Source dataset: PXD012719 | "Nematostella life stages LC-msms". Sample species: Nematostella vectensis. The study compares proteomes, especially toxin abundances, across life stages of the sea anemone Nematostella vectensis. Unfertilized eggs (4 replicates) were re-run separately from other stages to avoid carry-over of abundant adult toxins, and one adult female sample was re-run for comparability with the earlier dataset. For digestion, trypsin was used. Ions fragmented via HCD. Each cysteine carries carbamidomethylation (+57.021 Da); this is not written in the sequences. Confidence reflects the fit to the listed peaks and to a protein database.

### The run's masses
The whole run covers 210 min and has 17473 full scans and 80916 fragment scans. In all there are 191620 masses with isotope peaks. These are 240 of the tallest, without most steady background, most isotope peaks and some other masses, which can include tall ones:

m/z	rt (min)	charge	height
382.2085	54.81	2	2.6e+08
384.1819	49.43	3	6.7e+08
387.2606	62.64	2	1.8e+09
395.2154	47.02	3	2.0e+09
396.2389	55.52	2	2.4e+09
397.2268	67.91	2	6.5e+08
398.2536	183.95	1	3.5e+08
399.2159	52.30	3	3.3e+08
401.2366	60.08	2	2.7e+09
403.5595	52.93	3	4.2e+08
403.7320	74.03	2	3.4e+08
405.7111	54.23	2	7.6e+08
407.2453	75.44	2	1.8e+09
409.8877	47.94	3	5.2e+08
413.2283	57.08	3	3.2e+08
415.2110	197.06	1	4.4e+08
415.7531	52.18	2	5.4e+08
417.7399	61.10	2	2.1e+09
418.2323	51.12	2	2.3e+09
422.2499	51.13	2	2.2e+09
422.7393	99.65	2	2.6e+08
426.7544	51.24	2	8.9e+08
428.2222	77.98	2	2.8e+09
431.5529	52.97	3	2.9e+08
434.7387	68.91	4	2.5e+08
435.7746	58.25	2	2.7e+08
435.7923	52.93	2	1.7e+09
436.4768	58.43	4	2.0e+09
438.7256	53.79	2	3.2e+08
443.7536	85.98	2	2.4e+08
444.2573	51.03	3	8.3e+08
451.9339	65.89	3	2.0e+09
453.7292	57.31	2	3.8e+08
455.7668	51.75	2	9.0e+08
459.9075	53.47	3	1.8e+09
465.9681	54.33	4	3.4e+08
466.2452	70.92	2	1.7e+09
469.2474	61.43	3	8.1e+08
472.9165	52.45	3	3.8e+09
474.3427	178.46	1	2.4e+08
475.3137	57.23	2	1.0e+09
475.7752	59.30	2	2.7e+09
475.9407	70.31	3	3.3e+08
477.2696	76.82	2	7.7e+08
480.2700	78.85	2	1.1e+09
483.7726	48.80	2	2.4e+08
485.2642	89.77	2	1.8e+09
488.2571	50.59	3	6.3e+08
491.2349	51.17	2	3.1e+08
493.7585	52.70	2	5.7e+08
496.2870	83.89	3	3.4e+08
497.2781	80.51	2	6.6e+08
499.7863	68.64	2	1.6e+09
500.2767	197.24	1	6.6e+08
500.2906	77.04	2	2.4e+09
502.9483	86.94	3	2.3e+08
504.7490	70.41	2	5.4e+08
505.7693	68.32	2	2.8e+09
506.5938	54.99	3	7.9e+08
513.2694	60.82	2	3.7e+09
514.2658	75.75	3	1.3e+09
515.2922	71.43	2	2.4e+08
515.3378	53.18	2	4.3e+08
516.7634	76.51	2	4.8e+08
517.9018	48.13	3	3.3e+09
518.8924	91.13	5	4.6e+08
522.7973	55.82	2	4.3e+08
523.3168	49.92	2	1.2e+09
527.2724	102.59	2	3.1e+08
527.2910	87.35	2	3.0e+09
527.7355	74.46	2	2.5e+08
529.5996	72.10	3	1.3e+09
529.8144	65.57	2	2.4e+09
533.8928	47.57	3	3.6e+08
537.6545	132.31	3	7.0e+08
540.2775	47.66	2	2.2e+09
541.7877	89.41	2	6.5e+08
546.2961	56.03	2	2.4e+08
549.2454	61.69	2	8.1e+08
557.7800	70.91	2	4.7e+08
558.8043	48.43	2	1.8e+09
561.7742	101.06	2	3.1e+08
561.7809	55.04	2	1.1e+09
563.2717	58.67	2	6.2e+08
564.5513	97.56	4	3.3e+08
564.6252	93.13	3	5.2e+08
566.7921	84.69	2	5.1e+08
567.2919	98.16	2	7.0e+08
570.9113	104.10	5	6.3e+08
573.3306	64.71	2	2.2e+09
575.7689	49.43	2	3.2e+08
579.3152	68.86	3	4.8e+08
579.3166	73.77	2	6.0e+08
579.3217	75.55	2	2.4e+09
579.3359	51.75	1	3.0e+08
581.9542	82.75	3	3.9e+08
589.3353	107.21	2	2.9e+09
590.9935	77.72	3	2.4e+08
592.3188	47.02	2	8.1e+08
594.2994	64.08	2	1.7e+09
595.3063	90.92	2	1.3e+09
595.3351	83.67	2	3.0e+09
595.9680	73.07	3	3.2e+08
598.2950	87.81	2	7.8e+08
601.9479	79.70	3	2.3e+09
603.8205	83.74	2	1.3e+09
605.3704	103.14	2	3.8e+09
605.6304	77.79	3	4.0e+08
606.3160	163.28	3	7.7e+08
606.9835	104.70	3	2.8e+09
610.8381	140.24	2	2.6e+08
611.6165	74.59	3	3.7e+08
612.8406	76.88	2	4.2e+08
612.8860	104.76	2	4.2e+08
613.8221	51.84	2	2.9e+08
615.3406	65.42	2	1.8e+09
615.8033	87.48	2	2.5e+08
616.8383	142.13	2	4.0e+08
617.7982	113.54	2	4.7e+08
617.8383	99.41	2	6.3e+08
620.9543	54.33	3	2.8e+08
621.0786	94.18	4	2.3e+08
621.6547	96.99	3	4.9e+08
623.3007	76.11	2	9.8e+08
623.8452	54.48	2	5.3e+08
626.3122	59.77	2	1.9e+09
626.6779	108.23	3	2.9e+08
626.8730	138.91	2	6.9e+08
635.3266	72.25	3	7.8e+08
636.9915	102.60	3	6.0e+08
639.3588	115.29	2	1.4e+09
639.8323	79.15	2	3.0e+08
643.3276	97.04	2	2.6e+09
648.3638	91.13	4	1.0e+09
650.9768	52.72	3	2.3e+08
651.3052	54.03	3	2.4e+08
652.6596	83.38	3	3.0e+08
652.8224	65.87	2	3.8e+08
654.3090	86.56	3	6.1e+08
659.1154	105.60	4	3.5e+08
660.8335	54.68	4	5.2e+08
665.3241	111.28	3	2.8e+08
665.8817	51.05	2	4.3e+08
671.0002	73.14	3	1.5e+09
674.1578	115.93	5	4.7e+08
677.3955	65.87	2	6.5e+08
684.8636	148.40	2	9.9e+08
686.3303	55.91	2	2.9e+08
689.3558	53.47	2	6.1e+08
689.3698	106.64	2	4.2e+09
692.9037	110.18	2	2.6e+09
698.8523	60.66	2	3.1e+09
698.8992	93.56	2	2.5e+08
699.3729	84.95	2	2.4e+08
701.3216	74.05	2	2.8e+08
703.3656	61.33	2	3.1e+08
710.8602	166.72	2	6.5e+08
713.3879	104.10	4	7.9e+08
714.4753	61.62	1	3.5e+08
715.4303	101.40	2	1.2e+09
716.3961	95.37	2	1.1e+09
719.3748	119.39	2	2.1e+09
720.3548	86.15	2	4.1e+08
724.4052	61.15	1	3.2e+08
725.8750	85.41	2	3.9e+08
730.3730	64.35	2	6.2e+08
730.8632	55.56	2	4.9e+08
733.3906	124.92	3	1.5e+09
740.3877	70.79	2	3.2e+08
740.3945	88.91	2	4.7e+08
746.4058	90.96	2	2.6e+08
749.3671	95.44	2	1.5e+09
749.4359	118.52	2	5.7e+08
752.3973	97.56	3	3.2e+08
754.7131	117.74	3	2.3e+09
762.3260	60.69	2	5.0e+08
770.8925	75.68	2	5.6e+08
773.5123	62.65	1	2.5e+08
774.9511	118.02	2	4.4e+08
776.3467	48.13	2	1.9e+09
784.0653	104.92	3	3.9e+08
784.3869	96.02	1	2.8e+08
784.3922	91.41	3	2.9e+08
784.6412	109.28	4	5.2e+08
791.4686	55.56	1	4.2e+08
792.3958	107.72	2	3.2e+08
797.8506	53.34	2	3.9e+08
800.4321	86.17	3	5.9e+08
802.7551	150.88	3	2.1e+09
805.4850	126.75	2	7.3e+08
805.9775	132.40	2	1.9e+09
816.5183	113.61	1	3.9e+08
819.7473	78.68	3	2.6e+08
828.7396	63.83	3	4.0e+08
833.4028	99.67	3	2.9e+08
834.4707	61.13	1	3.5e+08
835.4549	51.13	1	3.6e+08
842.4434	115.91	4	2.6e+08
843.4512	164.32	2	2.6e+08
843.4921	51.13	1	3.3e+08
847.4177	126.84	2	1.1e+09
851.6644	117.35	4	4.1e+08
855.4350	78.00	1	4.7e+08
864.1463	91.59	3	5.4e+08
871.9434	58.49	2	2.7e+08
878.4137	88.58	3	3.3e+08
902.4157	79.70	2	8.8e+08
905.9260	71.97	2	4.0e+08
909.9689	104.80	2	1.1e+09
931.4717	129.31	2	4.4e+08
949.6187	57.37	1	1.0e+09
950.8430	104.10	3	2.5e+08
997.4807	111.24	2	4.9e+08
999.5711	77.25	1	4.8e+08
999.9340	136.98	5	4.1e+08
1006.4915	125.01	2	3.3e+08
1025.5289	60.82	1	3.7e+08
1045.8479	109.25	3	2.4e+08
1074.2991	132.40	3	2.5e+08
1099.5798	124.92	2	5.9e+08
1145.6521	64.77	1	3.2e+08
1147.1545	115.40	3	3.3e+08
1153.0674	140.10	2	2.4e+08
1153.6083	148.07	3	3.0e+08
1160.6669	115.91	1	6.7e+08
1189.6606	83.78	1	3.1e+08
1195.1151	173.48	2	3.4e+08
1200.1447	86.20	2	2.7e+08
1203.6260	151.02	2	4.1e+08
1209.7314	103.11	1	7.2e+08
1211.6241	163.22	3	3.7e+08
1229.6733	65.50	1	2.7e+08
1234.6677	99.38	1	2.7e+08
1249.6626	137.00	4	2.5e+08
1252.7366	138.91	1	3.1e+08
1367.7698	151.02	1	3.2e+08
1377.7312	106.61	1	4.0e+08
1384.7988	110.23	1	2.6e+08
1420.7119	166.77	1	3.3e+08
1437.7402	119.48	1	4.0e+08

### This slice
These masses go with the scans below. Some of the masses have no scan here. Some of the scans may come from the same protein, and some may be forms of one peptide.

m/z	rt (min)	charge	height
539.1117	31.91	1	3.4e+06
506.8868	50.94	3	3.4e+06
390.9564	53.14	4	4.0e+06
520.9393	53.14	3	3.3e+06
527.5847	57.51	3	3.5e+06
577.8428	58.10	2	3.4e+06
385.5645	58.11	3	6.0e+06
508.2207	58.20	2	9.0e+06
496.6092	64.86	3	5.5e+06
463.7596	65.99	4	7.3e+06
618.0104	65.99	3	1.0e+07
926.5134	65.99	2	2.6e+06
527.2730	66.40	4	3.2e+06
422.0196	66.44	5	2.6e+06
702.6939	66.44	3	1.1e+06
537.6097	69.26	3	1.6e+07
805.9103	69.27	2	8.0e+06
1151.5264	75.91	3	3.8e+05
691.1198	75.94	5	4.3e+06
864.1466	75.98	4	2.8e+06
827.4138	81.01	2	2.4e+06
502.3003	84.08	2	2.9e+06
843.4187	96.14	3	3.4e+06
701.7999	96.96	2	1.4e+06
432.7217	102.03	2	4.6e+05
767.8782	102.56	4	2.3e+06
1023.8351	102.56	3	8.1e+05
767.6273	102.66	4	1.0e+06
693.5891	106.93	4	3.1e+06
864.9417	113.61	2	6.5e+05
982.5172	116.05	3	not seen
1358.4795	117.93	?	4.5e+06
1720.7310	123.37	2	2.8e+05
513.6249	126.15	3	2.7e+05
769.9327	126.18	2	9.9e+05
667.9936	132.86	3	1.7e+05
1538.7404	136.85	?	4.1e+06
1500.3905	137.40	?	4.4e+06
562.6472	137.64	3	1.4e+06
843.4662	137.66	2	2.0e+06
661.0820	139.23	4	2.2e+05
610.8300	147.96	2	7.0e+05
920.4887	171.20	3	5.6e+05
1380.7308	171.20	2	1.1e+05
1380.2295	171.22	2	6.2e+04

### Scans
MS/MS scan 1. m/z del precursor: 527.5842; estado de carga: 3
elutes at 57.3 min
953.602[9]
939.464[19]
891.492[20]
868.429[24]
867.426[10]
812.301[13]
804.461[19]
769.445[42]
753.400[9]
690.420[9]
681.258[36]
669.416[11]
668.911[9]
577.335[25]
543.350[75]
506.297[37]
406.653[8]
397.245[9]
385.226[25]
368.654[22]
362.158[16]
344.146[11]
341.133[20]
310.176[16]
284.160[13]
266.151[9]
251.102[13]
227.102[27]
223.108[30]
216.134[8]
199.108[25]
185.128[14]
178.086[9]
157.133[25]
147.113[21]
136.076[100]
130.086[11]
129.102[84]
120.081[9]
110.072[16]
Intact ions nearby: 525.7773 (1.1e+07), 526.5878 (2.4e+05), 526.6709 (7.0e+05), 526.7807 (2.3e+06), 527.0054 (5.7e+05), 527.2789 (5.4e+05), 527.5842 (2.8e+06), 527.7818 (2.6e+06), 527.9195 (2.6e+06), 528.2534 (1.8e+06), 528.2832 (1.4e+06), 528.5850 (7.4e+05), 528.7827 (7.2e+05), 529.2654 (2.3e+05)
Matches: {"SHHMMGMPEPSVLK": "90%"}
Matched peaks:
  147.113 y1
  543.350 y5
  769.445 y7
  385.226 y7²⁺
  362.158 b3
  681.258 b6
  341.133 b6²⁺
  812.301 b7
  406.653 b7²⁺
  129.102 y1-H2O
  130.086 y1-NH3
  344.146 b3-H2O
  266.151 internal-PSV-H2O
  284.160 internal-PSV
  397.245 internal-PSVL
  110.072 imm. H

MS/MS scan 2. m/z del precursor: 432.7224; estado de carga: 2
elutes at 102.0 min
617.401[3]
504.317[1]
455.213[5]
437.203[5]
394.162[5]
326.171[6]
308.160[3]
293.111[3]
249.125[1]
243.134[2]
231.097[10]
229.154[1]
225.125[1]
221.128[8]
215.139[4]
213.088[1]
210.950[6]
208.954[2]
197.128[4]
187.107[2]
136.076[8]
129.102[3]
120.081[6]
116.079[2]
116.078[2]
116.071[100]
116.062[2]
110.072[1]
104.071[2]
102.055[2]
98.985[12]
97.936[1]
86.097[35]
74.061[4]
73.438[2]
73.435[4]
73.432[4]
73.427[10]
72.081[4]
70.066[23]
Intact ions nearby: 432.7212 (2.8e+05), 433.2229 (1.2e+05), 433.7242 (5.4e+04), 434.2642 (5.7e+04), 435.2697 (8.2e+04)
Matches: {"ELTEYLP": "30%"}
Matched peaks:
  116.071 y1
  229.154 y2
  243.134 b2
  225.125 b2-H2O
  326.171 b3-H2O
  455.213 b4-H2O
  102.055 a1
  215.139 a2
  213.088 internal-TE-H2O
  231.097 internal-TE
  293.111 internal-EY
  394.162 internal-TEY
  70.066 imm. P
  74.061 imm. T
  86.097 imm. L/I
  136.076 imm. Y

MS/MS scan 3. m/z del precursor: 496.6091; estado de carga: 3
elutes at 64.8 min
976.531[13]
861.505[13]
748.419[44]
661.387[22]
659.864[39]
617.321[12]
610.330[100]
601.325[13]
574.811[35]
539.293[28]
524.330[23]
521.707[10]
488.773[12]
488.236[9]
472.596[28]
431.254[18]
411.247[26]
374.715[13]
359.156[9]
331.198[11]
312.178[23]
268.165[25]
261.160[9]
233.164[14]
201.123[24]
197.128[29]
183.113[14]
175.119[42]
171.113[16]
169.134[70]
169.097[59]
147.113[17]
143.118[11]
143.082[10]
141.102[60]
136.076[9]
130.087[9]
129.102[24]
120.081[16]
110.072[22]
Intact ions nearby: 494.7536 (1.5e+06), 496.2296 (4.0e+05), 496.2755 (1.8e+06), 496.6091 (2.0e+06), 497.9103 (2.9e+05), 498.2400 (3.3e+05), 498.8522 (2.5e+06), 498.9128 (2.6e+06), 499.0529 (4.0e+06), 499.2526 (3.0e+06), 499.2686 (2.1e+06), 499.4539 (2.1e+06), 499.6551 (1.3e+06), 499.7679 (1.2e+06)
Matches: {"APVAATDISHLVHR as its M+1 isotope": "90%"}
Matched peaks:
  175.119 y1
  312.178 y2
  411.247 y3
  524.330 y4
  661.387 y5
  331.198 y5²⁺
  748.419 y6
  374.715 y6²⁺
  861.505 y7
  431.254 y7²⁺
  976.531 y8
  488.773 y8²⁺
  539.293 y9²⁺
  574.811 y10²⁺
  610.330 y11²⁺
  659.864 y12²⁺
  472.596 y13³⁺
  169.097 b2
  268.165 b3
  601.325 y11-H2O²⁺
  141.102 a2
  143.082 internal-AA
  143.118 internal-VA-CO
  169.134 internal-PV-CO
  171.113 internal-VA
  183.113 internal-IS-H2O
  197.128 internal-PV
  201.123 internal-IS
  359.156 internal-AATD
  110.072 imm. H

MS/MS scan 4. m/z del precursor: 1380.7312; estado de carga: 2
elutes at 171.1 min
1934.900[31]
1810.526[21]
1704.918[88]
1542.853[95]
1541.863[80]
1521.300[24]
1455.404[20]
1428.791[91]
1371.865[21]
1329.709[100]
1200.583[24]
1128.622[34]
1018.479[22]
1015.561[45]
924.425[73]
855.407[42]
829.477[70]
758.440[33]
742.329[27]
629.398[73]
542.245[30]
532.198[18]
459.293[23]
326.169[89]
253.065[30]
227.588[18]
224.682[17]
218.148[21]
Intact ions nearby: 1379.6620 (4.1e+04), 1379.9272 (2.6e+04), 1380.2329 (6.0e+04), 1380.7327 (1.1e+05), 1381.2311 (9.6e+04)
Matches: {"SLPLDSEEALYLVNSLWAEGLLQAK as its M+1 isotope": "90%"}
Matched peaks:
  218.148 y2
  459.293 y4
  629.398 y6
  758.440 y7
  829.477 y8
  1015.561 y9
  1128.622 y10
  1329.709 y12
  1428.791 y13
  1541.863 y14
  1704.918 y15
  924.425 b9-H2O
  1200.583 b11-H2O
  326.169 internal-PLD
  542.245 internal-PLDSE

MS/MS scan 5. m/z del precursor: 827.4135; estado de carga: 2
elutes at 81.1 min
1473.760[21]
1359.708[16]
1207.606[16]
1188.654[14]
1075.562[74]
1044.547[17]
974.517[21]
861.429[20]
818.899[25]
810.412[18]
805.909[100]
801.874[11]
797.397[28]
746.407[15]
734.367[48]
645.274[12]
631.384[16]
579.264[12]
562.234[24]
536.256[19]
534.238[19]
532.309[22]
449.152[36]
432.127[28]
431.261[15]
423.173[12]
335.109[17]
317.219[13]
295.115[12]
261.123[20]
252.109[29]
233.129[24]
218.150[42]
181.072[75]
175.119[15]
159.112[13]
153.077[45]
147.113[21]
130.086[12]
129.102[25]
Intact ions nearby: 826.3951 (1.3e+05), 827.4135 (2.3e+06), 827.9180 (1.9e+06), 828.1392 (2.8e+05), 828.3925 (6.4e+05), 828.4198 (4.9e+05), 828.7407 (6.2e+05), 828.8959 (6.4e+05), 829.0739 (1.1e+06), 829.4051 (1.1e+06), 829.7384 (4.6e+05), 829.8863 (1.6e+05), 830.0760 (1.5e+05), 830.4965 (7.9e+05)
Matches: {"[+43.0058]-HNGNITLDDVTNVAK": "90%"}
Matched peaks:
  147.113 y1
  218.150 y2
  317.219 y3
  431.261 y4
  532.309 y5
  631.384 y6
  746.407 y7
  861.429 y8
  974.517 y9
  1075.562 y10
  1188.654 y11
  1359.708 y13
  1473.760 y14
  181.072 b1
  295.115 b2
  579.264 b5
  129.102 y1-H2O
  130.086 y1-NH3
  335.109 b3-NH3
  449.152 b4-NH3
  562.234 b5-NH3
  153.077 a1
  818.899 precursor-NH3²⁺

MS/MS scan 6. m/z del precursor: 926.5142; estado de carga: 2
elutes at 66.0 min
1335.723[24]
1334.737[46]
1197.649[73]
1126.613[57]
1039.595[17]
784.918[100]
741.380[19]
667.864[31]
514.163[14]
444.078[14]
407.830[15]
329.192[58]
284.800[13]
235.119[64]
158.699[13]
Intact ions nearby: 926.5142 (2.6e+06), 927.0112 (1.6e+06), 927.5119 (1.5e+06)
Matches: {"LGIPHHASGVNVVIEGPR": "90%"}
Matched peaks:
  329.192 y3
  1039.595 y10
  1126.613 y11
  1197.649 y12
  1334.737 y13
  667.864 y13²⁺
  784.918 y15²⁺
  235.119 internal-PH

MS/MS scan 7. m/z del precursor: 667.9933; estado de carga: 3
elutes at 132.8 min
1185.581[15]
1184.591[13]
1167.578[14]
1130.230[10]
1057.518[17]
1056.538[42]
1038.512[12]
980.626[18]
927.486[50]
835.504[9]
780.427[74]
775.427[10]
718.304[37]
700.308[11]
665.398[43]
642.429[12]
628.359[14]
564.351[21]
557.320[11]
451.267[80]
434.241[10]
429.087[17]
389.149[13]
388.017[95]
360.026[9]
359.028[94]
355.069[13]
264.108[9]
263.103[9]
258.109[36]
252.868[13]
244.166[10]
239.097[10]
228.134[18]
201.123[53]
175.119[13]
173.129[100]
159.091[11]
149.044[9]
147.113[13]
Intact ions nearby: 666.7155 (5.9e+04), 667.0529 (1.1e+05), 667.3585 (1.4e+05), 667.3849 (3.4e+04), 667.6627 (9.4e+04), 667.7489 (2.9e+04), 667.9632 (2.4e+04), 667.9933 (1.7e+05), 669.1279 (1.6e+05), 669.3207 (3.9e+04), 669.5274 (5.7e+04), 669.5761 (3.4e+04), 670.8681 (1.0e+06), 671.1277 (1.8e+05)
Matches: {"SLMEQEVQEFDTIYLR as its M+1 isotope": "99%"}
Matched peaks:
  175.119 y1
  451.267 y3
  564.351 y4
  665.398 y5
  780.427 y6
  927.486 y7
  1056.538 y8
  1184.591 y9
  201.123 b2
  718.304 b6
  434.241 y3-NH3
  1038.512 y8-H2O
  1167.578 y9-NH3
  173.129 a2
  228.134 internal-VQ
  258.109 internal-EQ
  263.103 internal-FD
  389.149 internal-MEQ

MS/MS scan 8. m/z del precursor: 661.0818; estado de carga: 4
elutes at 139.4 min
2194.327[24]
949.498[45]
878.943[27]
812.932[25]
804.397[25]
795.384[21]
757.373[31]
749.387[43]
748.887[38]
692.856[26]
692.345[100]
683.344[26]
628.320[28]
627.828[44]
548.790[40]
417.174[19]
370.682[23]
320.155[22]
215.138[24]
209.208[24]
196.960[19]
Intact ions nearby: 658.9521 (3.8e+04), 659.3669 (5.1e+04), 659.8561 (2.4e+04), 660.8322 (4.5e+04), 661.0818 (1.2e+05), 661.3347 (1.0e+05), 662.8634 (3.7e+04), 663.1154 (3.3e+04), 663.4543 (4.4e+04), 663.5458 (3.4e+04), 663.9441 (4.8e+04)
Matches: no peptide assigned

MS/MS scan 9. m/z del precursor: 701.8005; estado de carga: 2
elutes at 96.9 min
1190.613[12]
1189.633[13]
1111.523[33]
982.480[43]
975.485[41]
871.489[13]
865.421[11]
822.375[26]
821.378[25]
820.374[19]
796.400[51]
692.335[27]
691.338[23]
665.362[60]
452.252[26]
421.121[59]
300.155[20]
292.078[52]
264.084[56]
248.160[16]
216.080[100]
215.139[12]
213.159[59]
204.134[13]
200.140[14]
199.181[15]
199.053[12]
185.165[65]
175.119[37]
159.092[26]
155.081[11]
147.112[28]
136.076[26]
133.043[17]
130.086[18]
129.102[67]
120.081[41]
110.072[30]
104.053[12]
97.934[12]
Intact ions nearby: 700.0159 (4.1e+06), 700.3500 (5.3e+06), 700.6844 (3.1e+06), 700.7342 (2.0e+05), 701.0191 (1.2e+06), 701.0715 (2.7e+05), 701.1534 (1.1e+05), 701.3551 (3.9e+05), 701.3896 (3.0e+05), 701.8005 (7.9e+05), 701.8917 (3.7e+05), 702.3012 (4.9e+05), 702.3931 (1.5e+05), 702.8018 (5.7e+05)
Matches: {"CMEWMGGVGFTK": "99%"}
Matched peaks:
  147.112 y1
  248.160 y2
  452.252 y4
  665.362 y7
  796.400 y8
  982.480 y9
  1111.523 y10
  292.078 b2
  421.121 b3
  129.102 y1-H2O
  130.086 y1-NH3
  133.043 a1
  264.084 a2
  104.053 imm. M
  120.081 imm. F
  159.092 imm. W

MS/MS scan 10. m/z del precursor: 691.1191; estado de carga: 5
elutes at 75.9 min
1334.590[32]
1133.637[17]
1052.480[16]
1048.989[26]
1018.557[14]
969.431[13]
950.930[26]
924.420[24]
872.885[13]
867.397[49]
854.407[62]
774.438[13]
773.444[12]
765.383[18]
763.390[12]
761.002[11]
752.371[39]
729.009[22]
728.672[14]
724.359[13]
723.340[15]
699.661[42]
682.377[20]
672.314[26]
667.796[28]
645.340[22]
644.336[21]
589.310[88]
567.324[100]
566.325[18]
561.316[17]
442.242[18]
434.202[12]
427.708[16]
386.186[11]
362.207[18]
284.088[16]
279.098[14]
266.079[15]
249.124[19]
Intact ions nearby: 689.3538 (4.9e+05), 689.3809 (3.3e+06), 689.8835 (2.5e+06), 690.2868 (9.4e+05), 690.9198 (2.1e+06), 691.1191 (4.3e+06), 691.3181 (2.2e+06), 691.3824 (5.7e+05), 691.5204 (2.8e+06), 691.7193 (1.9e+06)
Matches: {"RPSTFYDGQTNSPVGVCHIPMHDPYCSVTK as its M+1 isotope": "85%"}
Matched peaks:
  854.407 y7
  427.708 y7²⁺
  969.431 y8
  1334.590 y11
  667.796 y11²⁺
  872.885 y14²⁺
  950.930 y16²⁺
  1048.989 y18²⁺
  699.661 y18³⁺
  728.672 y19³⁺
  442.242 b4
  589.310 b5
  752.371 b6
  867.397 b7
  434.202 b7²⁺
  924.420 b8
  1052.480 b9
  561.316 a5
  249.124 internal-TF
  279.098 internal-YD
  729.009 y19³⁺ 13C

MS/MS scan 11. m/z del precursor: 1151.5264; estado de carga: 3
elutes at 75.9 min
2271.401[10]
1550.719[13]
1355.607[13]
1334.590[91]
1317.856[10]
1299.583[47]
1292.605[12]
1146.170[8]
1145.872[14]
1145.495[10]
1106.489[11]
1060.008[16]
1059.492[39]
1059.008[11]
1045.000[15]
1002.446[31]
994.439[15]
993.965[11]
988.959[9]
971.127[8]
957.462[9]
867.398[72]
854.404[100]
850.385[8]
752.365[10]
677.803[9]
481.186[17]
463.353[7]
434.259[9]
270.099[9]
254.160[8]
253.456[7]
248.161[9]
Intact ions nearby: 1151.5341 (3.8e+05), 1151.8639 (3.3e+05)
Matches: {"RPSTFYDGQTNSPVGVCHIPMHDPYCSVTK as its M+2 isotope": "90%"}
Matched peaks:
  248.161 y2
  434.259 y4
  854.404 y7
  1106.489 y9
  1334.590 y11
  1292.605 y23²⁺
  254.160 b2
  752.365 b6
  867.398 b7
  677.803 b12²⁺
  1550.719 b14
  1002.446 b18²⁺
  1059.008 b19²⁺
  481.186 internal-PMHD

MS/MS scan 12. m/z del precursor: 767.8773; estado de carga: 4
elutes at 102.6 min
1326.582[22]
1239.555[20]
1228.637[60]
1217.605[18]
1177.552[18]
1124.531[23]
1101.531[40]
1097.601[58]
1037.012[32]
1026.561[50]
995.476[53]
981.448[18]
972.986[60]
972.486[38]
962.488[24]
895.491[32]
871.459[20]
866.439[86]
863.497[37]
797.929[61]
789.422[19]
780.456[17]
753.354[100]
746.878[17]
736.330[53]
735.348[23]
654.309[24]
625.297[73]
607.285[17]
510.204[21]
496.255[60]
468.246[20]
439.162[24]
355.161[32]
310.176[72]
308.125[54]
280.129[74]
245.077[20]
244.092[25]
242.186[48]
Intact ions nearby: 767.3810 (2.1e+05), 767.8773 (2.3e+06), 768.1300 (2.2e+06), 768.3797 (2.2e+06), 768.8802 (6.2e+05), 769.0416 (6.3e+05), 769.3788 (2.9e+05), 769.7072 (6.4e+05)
Matches: {"LKPEQLADLKNNTEFSDEELQEWYK as its M+1 isotope": "99%"}
Matched peaks:
  310.176 y2
  496.255 y3
  625.297 y4
  753.354 y5
  866.439 y6
  995.476 y7
  1124.531 y8
  1239.555 y9
  1326.582 y10
  242.186 b2
  780.456 b7
  895.491 b8
  797.929 b14²⁺
  871.459 b15²⁺
  972.486 b17²⁺
  1037.012 b18²⁺
  1101.531 b19²⁺
  607.285 y4-H2O
  735.348 y5-H2O
  736.330 y5-NH3
  789.422 b14-NH3²⁺
  245.077 internal-DE
  355.161 internal-PEQ
  468.246 internal-PEQL
  654.309 internal-PEQLAD
  972.986 b17²⁺ 13C

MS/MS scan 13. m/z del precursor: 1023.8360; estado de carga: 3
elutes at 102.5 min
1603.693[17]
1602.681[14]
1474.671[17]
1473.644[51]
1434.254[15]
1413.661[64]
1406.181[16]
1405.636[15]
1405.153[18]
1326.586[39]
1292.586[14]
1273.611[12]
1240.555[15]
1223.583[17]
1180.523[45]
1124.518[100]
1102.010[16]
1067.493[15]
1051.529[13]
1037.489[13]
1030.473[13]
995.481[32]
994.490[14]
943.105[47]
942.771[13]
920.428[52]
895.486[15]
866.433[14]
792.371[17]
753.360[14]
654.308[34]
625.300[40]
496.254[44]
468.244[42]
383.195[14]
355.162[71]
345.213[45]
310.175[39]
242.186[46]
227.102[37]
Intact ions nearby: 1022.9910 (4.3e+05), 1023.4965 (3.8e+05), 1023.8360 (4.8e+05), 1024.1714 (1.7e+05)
Matches: {"LKPEQLADLKNNTEFSDEELQEWYK as its M+2 isotope": "80%", "LKPEQLADLKN[+0.9840]NTEFSDEELQEWYK as its M+1 isotope": "15%", "LKPEQLADLKNN[+0.9840]TEFSDEELQEWYK as its M+1 isotope": "5%"}
Either deamidation, or the instrument picked a heavier isotope.
Matched peaks (best match):
  310.175 y2
  496.254 y3
  625.300 y4
  753.360 y5
  866.433 y6
  995.481 y7
  1124.518 y8
  1326.586 y10
  1473.644 y11
  1602.681 y12
  1030.473 y16²⁺
  1413.661 y23²⁺
  942.771 y23³⁺
  242.186 b2
  895.486 b8
  1405.153 y23-NH3²⁺
  227.102 internal-PE
  355.162 internal-PEQ
  468.244 internal-PEQL
  654.308 internal-PEQLAD
  943.105 y23³⁺ 13C
  1603.693 y12 13C

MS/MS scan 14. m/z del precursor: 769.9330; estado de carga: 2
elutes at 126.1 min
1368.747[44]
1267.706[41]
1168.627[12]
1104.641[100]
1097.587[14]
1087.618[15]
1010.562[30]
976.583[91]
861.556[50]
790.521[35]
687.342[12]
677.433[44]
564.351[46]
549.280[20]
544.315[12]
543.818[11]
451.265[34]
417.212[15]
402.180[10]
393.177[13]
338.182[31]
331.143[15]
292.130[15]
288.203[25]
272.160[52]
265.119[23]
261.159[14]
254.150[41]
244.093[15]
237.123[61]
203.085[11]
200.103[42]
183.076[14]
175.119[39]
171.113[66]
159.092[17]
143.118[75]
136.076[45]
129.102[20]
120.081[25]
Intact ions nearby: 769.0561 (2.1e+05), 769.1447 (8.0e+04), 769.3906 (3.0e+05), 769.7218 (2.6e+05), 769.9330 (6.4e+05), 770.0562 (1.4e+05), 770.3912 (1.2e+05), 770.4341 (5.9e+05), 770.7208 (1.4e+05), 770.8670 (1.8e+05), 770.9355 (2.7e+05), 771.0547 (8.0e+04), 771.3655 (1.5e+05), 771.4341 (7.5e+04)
Matches: {"AVTYQDALLLLYR": "99%"}
Matched peaks:
  175.119 y1
  338.182 y2
  451.265 y3
  564.351 y4
  677.433 y5
  790.521 y6
  861.556 y7
  976.583 y8
  1104.641 y9
  1267.706 y10
  1368.747 y11
  171.113 b2
  272.160 b3
  1087.618 y9-NH3
  543.818 y9-H2O²⁺
  544.315 y9-NH3²⁺
  254.150 b3-H2O
  417.212 b4-H2O
  143.118 a2
  237.123 internal-TY-CO
  244.093 internal-QD
  265.119 internal-TY
  292.130 internal-YQ
  393.177 internal-TYQ
  136.076 imm. Y

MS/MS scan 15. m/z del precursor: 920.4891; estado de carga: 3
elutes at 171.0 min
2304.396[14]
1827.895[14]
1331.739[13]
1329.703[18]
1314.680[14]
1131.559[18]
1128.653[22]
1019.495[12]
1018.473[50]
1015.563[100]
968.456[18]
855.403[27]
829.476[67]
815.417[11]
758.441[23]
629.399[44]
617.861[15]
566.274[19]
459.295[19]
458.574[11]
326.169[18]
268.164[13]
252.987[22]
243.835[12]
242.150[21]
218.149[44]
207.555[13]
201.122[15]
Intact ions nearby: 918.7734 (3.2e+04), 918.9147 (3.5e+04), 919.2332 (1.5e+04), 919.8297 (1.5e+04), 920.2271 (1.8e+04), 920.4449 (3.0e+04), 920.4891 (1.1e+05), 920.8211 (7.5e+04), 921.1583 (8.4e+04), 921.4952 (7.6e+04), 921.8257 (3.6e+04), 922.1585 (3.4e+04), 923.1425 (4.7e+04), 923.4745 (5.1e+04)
Matches: {"SLPLDSEEALYLVNSLWAEGLLQAK": "90%"}
Matched peaks:
  218.149 y2
  459.295 y4
  629.399 y6
  758.441 y7
  829.476 y8
  1015.563 y9
  1128.653 y10
  1329.703 y12
  201.122 b2
  242.150 internal-LQ
  326.169 internal-PLD

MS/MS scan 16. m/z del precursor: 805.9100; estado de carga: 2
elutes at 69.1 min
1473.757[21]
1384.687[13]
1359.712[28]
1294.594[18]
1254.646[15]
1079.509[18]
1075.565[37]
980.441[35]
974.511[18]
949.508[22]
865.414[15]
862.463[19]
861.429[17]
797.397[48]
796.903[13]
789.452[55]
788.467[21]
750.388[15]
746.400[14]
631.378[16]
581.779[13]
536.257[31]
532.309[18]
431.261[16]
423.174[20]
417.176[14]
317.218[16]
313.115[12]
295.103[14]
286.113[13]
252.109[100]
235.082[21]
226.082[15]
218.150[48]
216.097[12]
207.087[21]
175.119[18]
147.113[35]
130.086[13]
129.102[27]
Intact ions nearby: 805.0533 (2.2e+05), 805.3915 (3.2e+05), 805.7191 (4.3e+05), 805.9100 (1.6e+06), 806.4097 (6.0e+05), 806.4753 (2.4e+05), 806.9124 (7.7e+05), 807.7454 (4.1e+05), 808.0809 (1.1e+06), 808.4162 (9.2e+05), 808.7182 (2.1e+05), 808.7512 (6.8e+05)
Relative to scan 5, this peptide measures about 43.01 Da lighter. The peaks in common include that scan's y5, y6, y7, y8, y9, y10, y13 and y14. Shifted by that mass: that scan's b2 to 252.109, b5 to 536.257.
Matches: {"HNGNITLDDVTNVAK": "99%"}
Matched peaks:
  147.113 y1
  218.150 y2
  317.218 y3
  431.261 y4
  532.309 y5
  631.378 y6
  746.400 y7
  861.429 y8
  974.511 y9
  1075.565 y10
  1359.712 y13
  1473.757 y14
  252.109 b2
  423.174 b4
  536.257 b5
  750.388 b7
  865.414 b8
  980.441 b9
  1079.509 b10
  1294.594 b12
  129.102 y1-H2O
  130.086 y1-NH3
  235.082 b2-NH3
  581.779 b11-H2O²⁺
  796.903 precursor-H2O²⁺
  797.397 precursor-NH3²⁺
  216.097 internal-TN
  286.113 internal-NGN

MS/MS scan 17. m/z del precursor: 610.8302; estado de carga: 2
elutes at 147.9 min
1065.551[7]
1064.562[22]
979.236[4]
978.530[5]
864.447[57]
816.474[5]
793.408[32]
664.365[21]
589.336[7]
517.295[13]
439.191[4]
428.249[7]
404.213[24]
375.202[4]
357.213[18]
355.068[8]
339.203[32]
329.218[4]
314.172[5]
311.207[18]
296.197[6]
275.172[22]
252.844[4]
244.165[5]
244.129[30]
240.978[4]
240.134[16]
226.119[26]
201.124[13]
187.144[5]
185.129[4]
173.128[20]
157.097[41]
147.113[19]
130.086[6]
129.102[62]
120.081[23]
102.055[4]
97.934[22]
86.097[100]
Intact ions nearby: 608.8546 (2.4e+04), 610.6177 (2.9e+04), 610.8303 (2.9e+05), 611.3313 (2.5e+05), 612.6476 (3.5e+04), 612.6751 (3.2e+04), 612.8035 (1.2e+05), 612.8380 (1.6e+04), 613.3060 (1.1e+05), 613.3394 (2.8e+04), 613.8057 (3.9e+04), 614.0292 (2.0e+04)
Matches: {"[+43.0058]-LSLAEFIEGAK": "90%"}
Matched peaks:
  147.113 y1
  275.172 y3
  404.213 y4
  517.295 y5
  664.365 y6
  793.408 y7
  864.447 y8
  1064.562 y10
  157.097 b1
  244.129 b2
  357.213 b3
  428.249 b4
  130.086 y1-NH3
  201.124 y2-NH3
  226.119 b2-H2O
  339.203 b3-H2O
  129.102 a1
  329.218 a3
  185.129 internal-LA
  314.172 internal-LAE
  86.097 imm. L/I
  102.055 imm. E
  120.081 imm. F

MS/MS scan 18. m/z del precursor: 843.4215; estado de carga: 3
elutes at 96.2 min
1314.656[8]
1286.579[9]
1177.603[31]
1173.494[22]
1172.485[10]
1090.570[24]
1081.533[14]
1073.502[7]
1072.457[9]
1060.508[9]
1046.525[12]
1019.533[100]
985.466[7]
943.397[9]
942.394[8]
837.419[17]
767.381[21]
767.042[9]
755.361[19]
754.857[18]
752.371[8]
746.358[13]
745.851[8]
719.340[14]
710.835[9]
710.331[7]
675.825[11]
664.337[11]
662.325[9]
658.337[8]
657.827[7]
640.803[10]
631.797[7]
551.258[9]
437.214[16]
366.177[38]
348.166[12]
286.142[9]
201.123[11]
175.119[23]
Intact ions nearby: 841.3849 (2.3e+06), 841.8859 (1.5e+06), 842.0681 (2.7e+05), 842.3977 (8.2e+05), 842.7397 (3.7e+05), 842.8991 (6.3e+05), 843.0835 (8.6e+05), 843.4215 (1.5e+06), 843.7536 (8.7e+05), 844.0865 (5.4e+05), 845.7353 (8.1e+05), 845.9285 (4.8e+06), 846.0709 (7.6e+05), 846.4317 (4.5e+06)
Matches: unidentified

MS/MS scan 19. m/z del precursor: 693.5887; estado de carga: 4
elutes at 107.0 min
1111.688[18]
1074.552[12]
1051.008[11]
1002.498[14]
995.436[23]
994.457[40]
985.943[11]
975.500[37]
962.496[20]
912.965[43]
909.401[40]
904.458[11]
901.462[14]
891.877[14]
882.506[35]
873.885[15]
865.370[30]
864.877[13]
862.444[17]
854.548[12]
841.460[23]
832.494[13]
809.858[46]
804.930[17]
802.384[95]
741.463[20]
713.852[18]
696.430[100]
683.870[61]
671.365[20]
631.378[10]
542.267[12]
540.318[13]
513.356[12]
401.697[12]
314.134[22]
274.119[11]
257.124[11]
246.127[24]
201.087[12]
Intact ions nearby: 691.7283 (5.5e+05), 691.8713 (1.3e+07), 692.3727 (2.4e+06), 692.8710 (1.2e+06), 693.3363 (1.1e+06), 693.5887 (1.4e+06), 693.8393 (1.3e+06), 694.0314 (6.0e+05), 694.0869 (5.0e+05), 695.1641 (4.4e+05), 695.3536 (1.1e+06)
Matches: {"IGIGAQMLGLAQGCFDHTVPYTHER": "90%"}
Matched peaks:
  542.267 y4
  802.384 y6
  401.697 y6²⁺
  901.462 y7
  1002.498 y8
  809.858 y13²⁺
  873.885 y14²⁺
  909.401 y15²⁺
  994.457 y17²⁺
  1051.008 y18²⁺
  540.318 b6
  841.460 b9
  864.877 y14-H2O²⁺
  865.370 y14-NH3²⁺
  985.943 y17-NH3²⁺
  257.124 internal-GAQ

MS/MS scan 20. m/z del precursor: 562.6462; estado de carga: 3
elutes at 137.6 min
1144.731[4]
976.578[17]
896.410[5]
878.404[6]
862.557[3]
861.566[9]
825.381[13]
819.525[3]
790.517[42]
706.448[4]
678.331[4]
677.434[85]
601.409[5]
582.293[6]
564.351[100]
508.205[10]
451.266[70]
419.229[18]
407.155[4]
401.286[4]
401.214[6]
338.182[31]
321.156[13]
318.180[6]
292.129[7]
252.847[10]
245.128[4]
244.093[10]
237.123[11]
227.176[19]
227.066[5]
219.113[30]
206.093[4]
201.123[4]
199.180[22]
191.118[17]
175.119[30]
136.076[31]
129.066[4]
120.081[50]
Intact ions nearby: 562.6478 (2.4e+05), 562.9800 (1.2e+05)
Relative to scan 14, this peptide measures about 147.07 Da heavier. The peaks in common include that scan's y1, y2, y3, y4, y5, y6 and y8. Moved by the same mass: that scan's b2 to 318.180 (b3 here), b3 to 419.229 (b4 here).
Matches: {"FAVTYQDALLLLYR": "99%"}
Matched peaks:
  175.119 y1
  338.182 y2
  451.266 y3
  564.351 y4
  677.434 y5
  790.517 y6
  976.578 y8
  219.113 b2
  318.180 b3
  419.229 b4
  582.293 b5
  825.381 b7
  896.410 b8
  321.156 y2-NH3
  401.214 b4-H2O
  878.404 b8-H2O
  191.118 a2
  199.180 internal-LL-CO
  201.123 internal-VT
  227.176 internal-LL
  244.093 internal-QD
  292.129 internal-YQ
  407.155 internal-YQD
  508.205 internal-TYQD
  120.081 imm. F
  136.076 imm. Y

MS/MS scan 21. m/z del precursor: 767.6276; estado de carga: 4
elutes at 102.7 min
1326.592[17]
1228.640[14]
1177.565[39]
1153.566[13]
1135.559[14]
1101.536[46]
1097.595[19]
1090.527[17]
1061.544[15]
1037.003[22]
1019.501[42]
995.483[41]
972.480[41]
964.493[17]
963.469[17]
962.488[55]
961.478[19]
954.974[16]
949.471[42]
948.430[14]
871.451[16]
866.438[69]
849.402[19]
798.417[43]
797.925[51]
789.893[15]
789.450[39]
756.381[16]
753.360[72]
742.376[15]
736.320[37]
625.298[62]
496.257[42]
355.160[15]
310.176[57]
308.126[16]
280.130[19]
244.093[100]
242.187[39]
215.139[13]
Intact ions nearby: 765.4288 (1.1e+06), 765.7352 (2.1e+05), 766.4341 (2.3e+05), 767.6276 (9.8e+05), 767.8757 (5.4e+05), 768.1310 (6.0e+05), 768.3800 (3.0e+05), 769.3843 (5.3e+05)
Matches: {"LKPEQLADLKNNTEFSDEELQEWYK": "90%"}
Matched peaks:
  310.176 y2
  496.257 y3
  625.298 y4
  753.360 y5
  866.438 y6
  995.483 y7
  1326.592 y10
  242.187 b2
  797.925 b14²⁺
  871.451 b15²⁺
  972.480 b17²⁺
  1037.003 b18²⁺
  1101.536 b19²⁺
  736.320 y5-NH3
  849.402 y6-NH3
  963.469 b17-H2O²⁺
  355.160 internal-PEQ

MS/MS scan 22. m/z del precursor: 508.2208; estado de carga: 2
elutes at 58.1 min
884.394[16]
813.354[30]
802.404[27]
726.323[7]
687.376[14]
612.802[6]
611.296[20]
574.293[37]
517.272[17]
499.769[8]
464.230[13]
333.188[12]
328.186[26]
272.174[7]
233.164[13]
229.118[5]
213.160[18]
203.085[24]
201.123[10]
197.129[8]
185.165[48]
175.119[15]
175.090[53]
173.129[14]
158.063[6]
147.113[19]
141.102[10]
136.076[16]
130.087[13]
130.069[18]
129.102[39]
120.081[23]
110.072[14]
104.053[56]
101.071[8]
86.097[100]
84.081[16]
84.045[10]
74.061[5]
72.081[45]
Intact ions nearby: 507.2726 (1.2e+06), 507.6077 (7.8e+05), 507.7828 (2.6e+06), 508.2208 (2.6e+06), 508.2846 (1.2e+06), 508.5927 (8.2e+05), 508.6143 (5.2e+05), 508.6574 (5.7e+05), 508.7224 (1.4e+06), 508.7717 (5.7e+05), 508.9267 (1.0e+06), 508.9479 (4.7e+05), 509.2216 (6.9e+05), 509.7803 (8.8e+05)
Matches: {"MASDFMASR": "99%"}
Matched peaks:
  175.119 y1
  333.188 y3
  464.230 y4
  611.296 y5
  726.323 y6
  813.354 y7
  884.394 y8
  203.085 b2
  175.090 a2
  104.053 imm. M
  120.081 imm. F

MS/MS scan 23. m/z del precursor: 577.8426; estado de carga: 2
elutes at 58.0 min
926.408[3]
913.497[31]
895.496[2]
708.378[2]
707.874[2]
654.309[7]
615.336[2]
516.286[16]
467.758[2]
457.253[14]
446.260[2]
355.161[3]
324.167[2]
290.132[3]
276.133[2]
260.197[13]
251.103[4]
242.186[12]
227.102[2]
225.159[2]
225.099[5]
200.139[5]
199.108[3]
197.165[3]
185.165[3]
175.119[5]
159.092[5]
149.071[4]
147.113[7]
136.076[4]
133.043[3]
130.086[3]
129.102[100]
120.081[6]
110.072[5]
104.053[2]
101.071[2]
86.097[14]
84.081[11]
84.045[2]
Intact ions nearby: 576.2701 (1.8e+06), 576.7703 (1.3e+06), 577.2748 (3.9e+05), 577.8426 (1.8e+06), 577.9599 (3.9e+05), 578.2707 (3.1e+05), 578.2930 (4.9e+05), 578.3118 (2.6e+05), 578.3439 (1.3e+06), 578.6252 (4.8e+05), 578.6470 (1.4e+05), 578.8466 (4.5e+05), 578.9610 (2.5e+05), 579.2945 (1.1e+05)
Matches: {"LKPEQLADLK": "90%"}
Matched peaks:
  147.113 y1
  260.197 y2
  446.260 y4
  913.497 y8
  457.253 y8²⁺
  242.186 b2
  895.496 b8
  129.102 y1-H2O
  130.086 y1-NH3
  225.159 b2-NH3
  355.161 internal-PEQ
  654.309 internal-PEQLAD
  84.045 imm. E-H2O
  84.081 imm. K-NH3
  86.097 imm. L/I
  101.071 imm. Q

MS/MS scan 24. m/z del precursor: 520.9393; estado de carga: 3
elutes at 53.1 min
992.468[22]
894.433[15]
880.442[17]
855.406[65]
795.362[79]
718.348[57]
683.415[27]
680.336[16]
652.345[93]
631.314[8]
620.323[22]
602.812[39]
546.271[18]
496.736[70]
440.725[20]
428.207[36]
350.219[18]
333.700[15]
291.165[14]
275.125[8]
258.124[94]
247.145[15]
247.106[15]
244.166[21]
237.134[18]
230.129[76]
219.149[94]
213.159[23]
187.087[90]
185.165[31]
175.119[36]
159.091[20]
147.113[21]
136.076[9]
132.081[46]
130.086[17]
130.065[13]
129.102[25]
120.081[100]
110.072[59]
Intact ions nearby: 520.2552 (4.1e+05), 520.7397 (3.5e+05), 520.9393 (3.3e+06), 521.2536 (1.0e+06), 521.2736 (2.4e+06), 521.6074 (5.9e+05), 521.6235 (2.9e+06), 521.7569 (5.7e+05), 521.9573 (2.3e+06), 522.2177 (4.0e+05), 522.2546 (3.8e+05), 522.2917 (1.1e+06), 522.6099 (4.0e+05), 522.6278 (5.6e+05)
Matches: {"AWVLVHHSLNNDR": "99%"}
Matched peaks:
  175.119 y1
  631.314 y5
  718.348 y6
  855.406 y7
  428.207 y7²⁺
  992.468 y8
  496.736 y8²⁺
  546.271 y9²⁺
  602.812 y10²⁺
  652.345 y11²⁺
  258.124 b2
  230.129 a2
  185.165 internal-VL-CO
  213.159 internal-VL
  237.134 internal-VH
  275.125 internal-HH
  350.219 internal-LVH
  110.072 imm. H
  159.091 imm. W

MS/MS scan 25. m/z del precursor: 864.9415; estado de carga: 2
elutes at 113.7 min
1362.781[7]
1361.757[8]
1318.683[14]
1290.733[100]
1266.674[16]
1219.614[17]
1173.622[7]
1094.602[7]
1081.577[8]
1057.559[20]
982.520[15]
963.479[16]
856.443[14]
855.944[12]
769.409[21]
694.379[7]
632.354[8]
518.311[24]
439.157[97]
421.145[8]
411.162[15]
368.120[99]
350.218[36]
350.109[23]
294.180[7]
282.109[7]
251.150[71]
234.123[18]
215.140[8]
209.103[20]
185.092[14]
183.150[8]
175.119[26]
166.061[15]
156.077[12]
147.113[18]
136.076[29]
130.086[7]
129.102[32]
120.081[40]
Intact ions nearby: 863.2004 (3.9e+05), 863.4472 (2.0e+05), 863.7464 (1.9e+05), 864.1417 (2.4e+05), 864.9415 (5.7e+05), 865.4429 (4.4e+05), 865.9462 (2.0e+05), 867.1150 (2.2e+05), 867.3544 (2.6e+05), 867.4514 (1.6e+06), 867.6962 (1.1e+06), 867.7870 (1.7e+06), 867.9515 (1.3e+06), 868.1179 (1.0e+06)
Matches: {"DDHAPVTVESVIATFK": "90%"}
Matched peaks:
  147.113 y1
  294.180 y2
  1094.602 y10
  1290.733 y12
  1361.757 y13
  368.120 b3
  439.157 b4
  129.102 y1-H2O
  130.086 y1-NH3
  350.109 b3-H2O
  421.145 b4-H2O
  411.162 a4
  855.944 precursor-H2O²⁺
  856.443 precursor-NH3²⁺
  209.103 internal-HA
  120.081 imm. F

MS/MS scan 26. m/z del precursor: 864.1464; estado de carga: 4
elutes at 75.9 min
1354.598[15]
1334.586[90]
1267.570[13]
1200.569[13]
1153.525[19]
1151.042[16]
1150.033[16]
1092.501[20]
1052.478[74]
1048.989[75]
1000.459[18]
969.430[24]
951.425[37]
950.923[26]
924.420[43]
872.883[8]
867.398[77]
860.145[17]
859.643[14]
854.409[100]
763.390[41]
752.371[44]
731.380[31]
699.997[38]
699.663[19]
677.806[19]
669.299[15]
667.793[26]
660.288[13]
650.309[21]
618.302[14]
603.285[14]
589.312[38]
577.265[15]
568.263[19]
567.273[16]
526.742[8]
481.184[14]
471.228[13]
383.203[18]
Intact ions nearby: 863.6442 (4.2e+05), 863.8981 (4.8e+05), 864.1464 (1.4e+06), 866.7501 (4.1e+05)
Matches: {"RPSTFYDGQTNSPVGVCHIPMHDPYCSVTK as its M+3 isotope": "90%"}
Matched peaks:
  854.409 y7
  969.430 y8
  1334.586 y11
  667.793 y11²⁺
  872.883 y14²⁺
  950.923 y16²⁺
  1000.459 y17²⁺
  1048.989 y18²⁺
  699.663 y18³⁺
  1092.501 y19²⁺
  589.312 b5
  752.371 b6
  867.398 b7
  924.420 b8
  1052.478 b9
  526.742 b9²⁺
  1153.525 b10
  577.265 b10²⁺
  1267.570 b11
  1354.598 b12
  677.806 b12²⁺
  951.425 y8-H2O
  568.263 b10-H2O²⁺
  669.299 b12-NH3²⁺
  481.184 internal-PMHD
  650.309 internal-PVGVCH
  699.997 y18³⁺ 13C

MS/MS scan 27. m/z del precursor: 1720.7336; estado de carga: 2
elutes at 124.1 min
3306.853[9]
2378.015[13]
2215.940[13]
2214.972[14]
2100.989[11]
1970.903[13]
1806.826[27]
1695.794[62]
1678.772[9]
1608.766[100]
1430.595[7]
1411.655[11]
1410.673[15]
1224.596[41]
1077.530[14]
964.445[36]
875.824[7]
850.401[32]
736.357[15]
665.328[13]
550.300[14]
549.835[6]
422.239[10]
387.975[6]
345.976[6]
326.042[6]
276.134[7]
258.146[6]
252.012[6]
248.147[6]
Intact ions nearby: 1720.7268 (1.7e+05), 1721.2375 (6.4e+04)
Matches: unassigned

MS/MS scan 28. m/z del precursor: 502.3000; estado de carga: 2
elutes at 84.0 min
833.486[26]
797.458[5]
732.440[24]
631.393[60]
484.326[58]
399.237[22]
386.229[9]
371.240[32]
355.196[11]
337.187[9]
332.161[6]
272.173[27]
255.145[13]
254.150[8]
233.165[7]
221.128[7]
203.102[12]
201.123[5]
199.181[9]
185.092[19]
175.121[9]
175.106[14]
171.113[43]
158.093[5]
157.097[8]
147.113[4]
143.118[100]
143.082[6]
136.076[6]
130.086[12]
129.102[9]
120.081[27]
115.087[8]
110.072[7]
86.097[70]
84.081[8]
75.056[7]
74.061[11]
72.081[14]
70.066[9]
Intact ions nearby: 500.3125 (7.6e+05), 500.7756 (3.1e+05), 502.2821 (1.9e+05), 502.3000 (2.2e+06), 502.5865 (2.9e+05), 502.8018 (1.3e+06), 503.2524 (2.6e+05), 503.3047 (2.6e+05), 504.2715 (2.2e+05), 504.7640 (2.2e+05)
Matches: {"GITTFIVPR": "99%"}
Matched peaks:
  175.121 y1
  272.173 y2
  371.240 y3
  484.326 y4
  631.393 y5
  833.486 y7
  171.113 b2
  732.440 b7
  158.093 y1-NH3
  255.145 y2-NH3
  254.150 b3-H2O
  355.196 b4-H2O
  143.118 a2
  175.106 internal-TT-CO
  185.092 internal-TT-H2O
  203.102 internal-TT
  70.066 imm. P
  72.081 imm. V
  74.061 imm. T
  86.097 imm. L/I
  120.081 imm. F

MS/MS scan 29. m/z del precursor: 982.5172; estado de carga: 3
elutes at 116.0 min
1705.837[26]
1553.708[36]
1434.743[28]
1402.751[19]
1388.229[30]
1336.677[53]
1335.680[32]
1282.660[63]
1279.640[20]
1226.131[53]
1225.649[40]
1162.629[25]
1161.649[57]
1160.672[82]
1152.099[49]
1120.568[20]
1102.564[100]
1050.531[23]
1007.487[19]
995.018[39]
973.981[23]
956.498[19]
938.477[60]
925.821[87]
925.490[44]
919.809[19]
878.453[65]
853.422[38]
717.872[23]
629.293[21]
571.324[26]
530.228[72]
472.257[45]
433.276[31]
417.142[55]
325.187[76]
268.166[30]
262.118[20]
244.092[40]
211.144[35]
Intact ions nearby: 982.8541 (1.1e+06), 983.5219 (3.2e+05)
Matches: {"GLPINFVSQLGLGMDIQGDDEKAIASKK as its M+1 isotope": "80%", "GLPIN[+0.9840]FVSQLGLGMDIQGDDEKAIASKK": "5%"}
Either deamidation, or the instrument picked a heavier isotope.
Matched peaks (best match):
  433.276 y4
  1402.751 y13
  1705.837 y16
  853.422 y16²⁺
  938.477 y18²⁺
  995.018 y19²⁺
  1102.564 y21²⁺
  1152.099 y22²⁺
  1282.660 y24²⁺
  925.490 y26³⁺
  268.166 b3
  1335.680 b26²⁺
  1050.531 y20-NH3²⁺
  325.187 internal-PIN
  472.257 internal-PINF
  571.324 internal-PINFV
  925.821 y26³⁺ 13C

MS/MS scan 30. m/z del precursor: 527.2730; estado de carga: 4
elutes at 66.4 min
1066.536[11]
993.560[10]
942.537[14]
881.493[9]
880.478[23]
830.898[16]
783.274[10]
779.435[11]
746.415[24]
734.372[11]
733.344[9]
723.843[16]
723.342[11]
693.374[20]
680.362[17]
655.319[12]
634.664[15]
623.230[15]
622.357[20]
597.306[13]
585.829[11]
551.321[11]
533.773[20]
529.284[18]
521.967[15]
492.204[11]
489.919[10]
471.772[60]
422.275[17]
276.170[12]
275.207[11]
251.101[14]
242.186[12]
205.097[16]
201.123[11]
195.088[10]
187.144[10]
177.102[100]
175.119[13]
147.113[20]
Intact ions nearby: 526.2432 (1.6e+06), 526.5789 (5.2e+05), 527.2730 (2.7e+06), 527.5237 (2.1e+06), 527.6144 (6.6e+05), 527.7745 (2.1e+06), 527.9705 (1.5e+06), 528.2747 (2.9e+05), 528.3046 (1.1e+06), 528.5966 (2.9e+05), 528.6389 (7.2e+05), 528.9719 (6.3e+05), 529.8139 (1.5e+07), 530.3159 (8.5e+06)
Matches: {"GFLKDCPTGHLTVEEFKK": "99%"}
Matched peaks:
  147.113 y1
  275.207 y2
  422.275 y3
  551.321 y4
  680.362 y5
  779.435 y6
  880.478 y7
  993.560 y8
  693.374 y12²⁺
  830.898 y14²⁺
  634.664 y16³⁺
  205.097 b2
  655.319 b12-H2O²⁺
  177.102 a2
  195.088 internal-GH
  201.123 internal-TV
  242.186 internal-LK
  276.170 internal-FK

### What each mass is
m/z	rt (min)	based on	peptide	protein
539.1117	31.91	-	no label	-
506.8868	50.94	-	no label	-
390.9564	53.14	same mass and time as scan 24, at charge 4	AWVLVHHSLNNDR	Bifunctional lysine-specific demethylase and histidyl-hydroxylase (A7SRW4)
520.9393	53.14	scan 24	AWVLVHHSLNNDR	Bifunctional lysine-specific demethylase and histidyl-hydroxylase (A7SRW4)
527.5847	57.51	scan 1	SHHMMGMPEPSVLK	Bifunctional lysine-specific demethylase and histidyl-hydroxylase (A7SRW4)
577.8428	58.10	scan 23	LKPEQLADLK	EF-hand domain-containing protein (A7RMB5)
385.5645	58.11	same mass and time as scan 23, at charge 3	LKPEQLADLK	EF-hand domain-containing protein (A7RMB5)
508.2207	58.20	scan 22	MASDFMASR	Bifunctional lysine-specific demethylase and histidyl-hydroxylase (A7SRW4)
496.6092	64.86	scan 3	APVAATDISHLVHR as its M+1 isotope	Nuclear autoantigenic sperm protein (A7SJG6)
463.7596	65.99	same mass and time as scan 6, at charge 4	LGIPHHASGVNVVIEGPR	v1g214799
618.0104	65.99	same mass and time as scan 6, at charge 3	LGIPHHASGVNVVIEGPR	v1g214799
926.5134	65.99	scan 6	LGIPHHASGVNVVIEGPR	v1g214799
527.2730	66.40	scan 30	GFLKDCPTGHLTVEEFKK	EF-hand domain-containing protein (A7RMB5)
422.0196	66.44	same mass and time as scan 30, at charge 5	GFLKDCPTGHLTVEEFKK	EF-hand domain-containing protein (A7RMB5)
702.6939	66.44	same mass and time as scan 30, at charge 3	GFLKDCPTGHLTVEEFKK	EF-hand domain-containing protein (A7RMB5)
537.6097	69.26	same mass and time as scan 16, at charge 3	HNGNITLDDVTNVAK	Large ribosomal subunit protein uL11 (A7REW3)
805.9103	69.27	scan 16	HNGNITLDDVTNVAK	Large ribosomal subunit protein uL11 (A7REW3)
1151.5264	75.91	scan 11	RPSTFYDGQTNSPVGVCHIPMHDPYCSVTK as its M+2 isotope	v1g214799
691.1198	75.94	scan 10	RPSTFYDGQTNSPVGVCHIPMHDPYCSVTK as its M+1 isotope	v1g214799
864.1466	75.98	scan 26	RPSTFYDGQTNSPVGVCHIPMHDPYCSVTK as its M+3 isotope	v1g214799
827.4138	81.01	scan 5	[+43.0058]-HNGNITLDDVTNVAK	Large ribosomal subunit protein uL11 (A7REW3)
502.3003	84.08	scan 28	GITTFIVPR	Short/branched chain specific acyl-CoA dehydrogenase, mitochondrial (A7SHB8)
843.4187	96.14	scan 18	no label	-
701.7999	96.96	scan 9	CMEWMGGVGFTK	Short/branched chain specific acyl-CoA dehydrogenase, mitochondrial (A7SHB8)
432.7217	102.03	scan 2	ELTEYLP (only a guess)	Short/branched chain specific acyl-CoA dehydrogenase, mitochondrial (A7SHB8), if the peptide is right
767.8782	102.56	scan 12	LKPEQLADLKNNTEFSDEELQEWYK as its M+1 isotope	EF-hand domain-containing protein (A7RMB5)
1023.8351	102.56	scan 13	LKPEQLADLKNNTEFSDEELQEWYK as its M+2 isotope (uncertain)	EF-hand domain-containing protein (A7RMB5)
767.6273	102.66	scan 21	LKPEQLADLKNNTEFSDEELQEWYK	EF-hand domain-containing protein (A7RMB5)
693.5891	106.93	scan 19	IGIGAQMLGLAQGCFDHTVPYTHER	Short/branched chain specific acyl-CoA dehydrogenase, mitochondrial (A7SHB8)
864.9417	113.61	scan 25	DDHAPVTVESVIATFK	v1g214799
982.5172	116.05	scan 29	GLPINFVSQLGLGMDIQGDDEKAIASKK as its M+1 isotope (uncertain)	Bifunctional lysine-specific demethylase and histidyl-hydroxylase (A7SRW4)
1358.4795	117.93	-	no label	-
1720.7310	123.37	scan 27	no label	-
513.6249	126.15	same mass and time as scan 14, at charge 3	AVTYQDALLLLYR	Bifunctional lysine-specific demethylase and histidyl-hydroxylase (A7SRW4)
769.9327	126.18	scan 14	AVTYQDALLLLYR	Bifunctional lysine-specific demethylase and histidyl-hydroxylase (A7SRW4)
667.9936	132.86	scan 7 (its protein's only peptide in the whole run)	SLMEQEVQEFDTIYLR as its M+1 isotope	FERM domain-containing protein (A7SIB3) (rests on one peptide)
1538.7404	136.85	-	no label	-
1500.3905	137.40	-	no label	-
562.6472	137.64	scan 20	FAVTYQDALLLLYR	Bifunctional lysine-specific demethylase and histidyl-hydroxylase (A7SRW4)
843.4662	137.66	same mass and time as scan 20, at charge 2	FAVTYQDALLLLYR	Bifunctional lysine-specific demethylase and histidyl-hydroxylase (A7SRW4)
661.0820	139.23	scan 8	no label	-
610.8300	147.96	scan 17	[+43.0058]-LSLAEFIEGAK	EF-hand domain-containing protein (A7RMB5)
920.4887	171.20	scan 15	SLPLDSEEALYLVNSLWAEGLLQAK	Bifunctional lysine-specific demethylase and histidyl-hydroxylase (A7SRW4)
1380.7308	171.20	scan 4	SLPLDSEEALYLVNSLWAEGLLQAK as its M+1 isotope	Bifunctional lysine-specific demethylase and histidyl-hydroxylase (A7SRW4)
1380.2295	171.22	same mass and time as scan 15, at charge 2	SLPLDSEEALYLVNSLWAEGLLQAK	Bifunctional lysine-specific demethylase and histidyl-hydroxylase (A7SRW4)

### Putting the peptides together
- Scans 1, 4, 14, 15, 20, 22, 24 and 29: 7 peptides of Bifunctional lysine-specific demethylase and histidyl-hydroxylase (NEMVEDRAFT_v1g216486, A7SRW4). These scans cover residues 27-54, 83-91, 294-334 and 344-368 of its 368 residues.
- Scans 6, 10, 11, 25 and 26: 3 peptides of S-methyl-5'-thioadenosine phosphorylase (v1g214799, A7SN31). These scans cover residues 116-145, 155-172 and 222-237 of its 298 residues.
- Scans 9, 19 and 28: 3 peptides of Short/branched chain specific acyl-CoA dehydrogenase, mitochondrial (NEMVEDRAFT_v1g118418, A7SHB8). These scans cover residues 182-190, 247-271 and 339-350 of its 387 residues. Scan 2 may belong here too.
- Scans 12, 13, 17, 21, 23 and 30: 4 peptides of EF-hand domain-containing protein (NEMVEDRAFT_v1g86632, A7RMB5). These scans cover residues 8-50 and 164-174 of its 190 residues.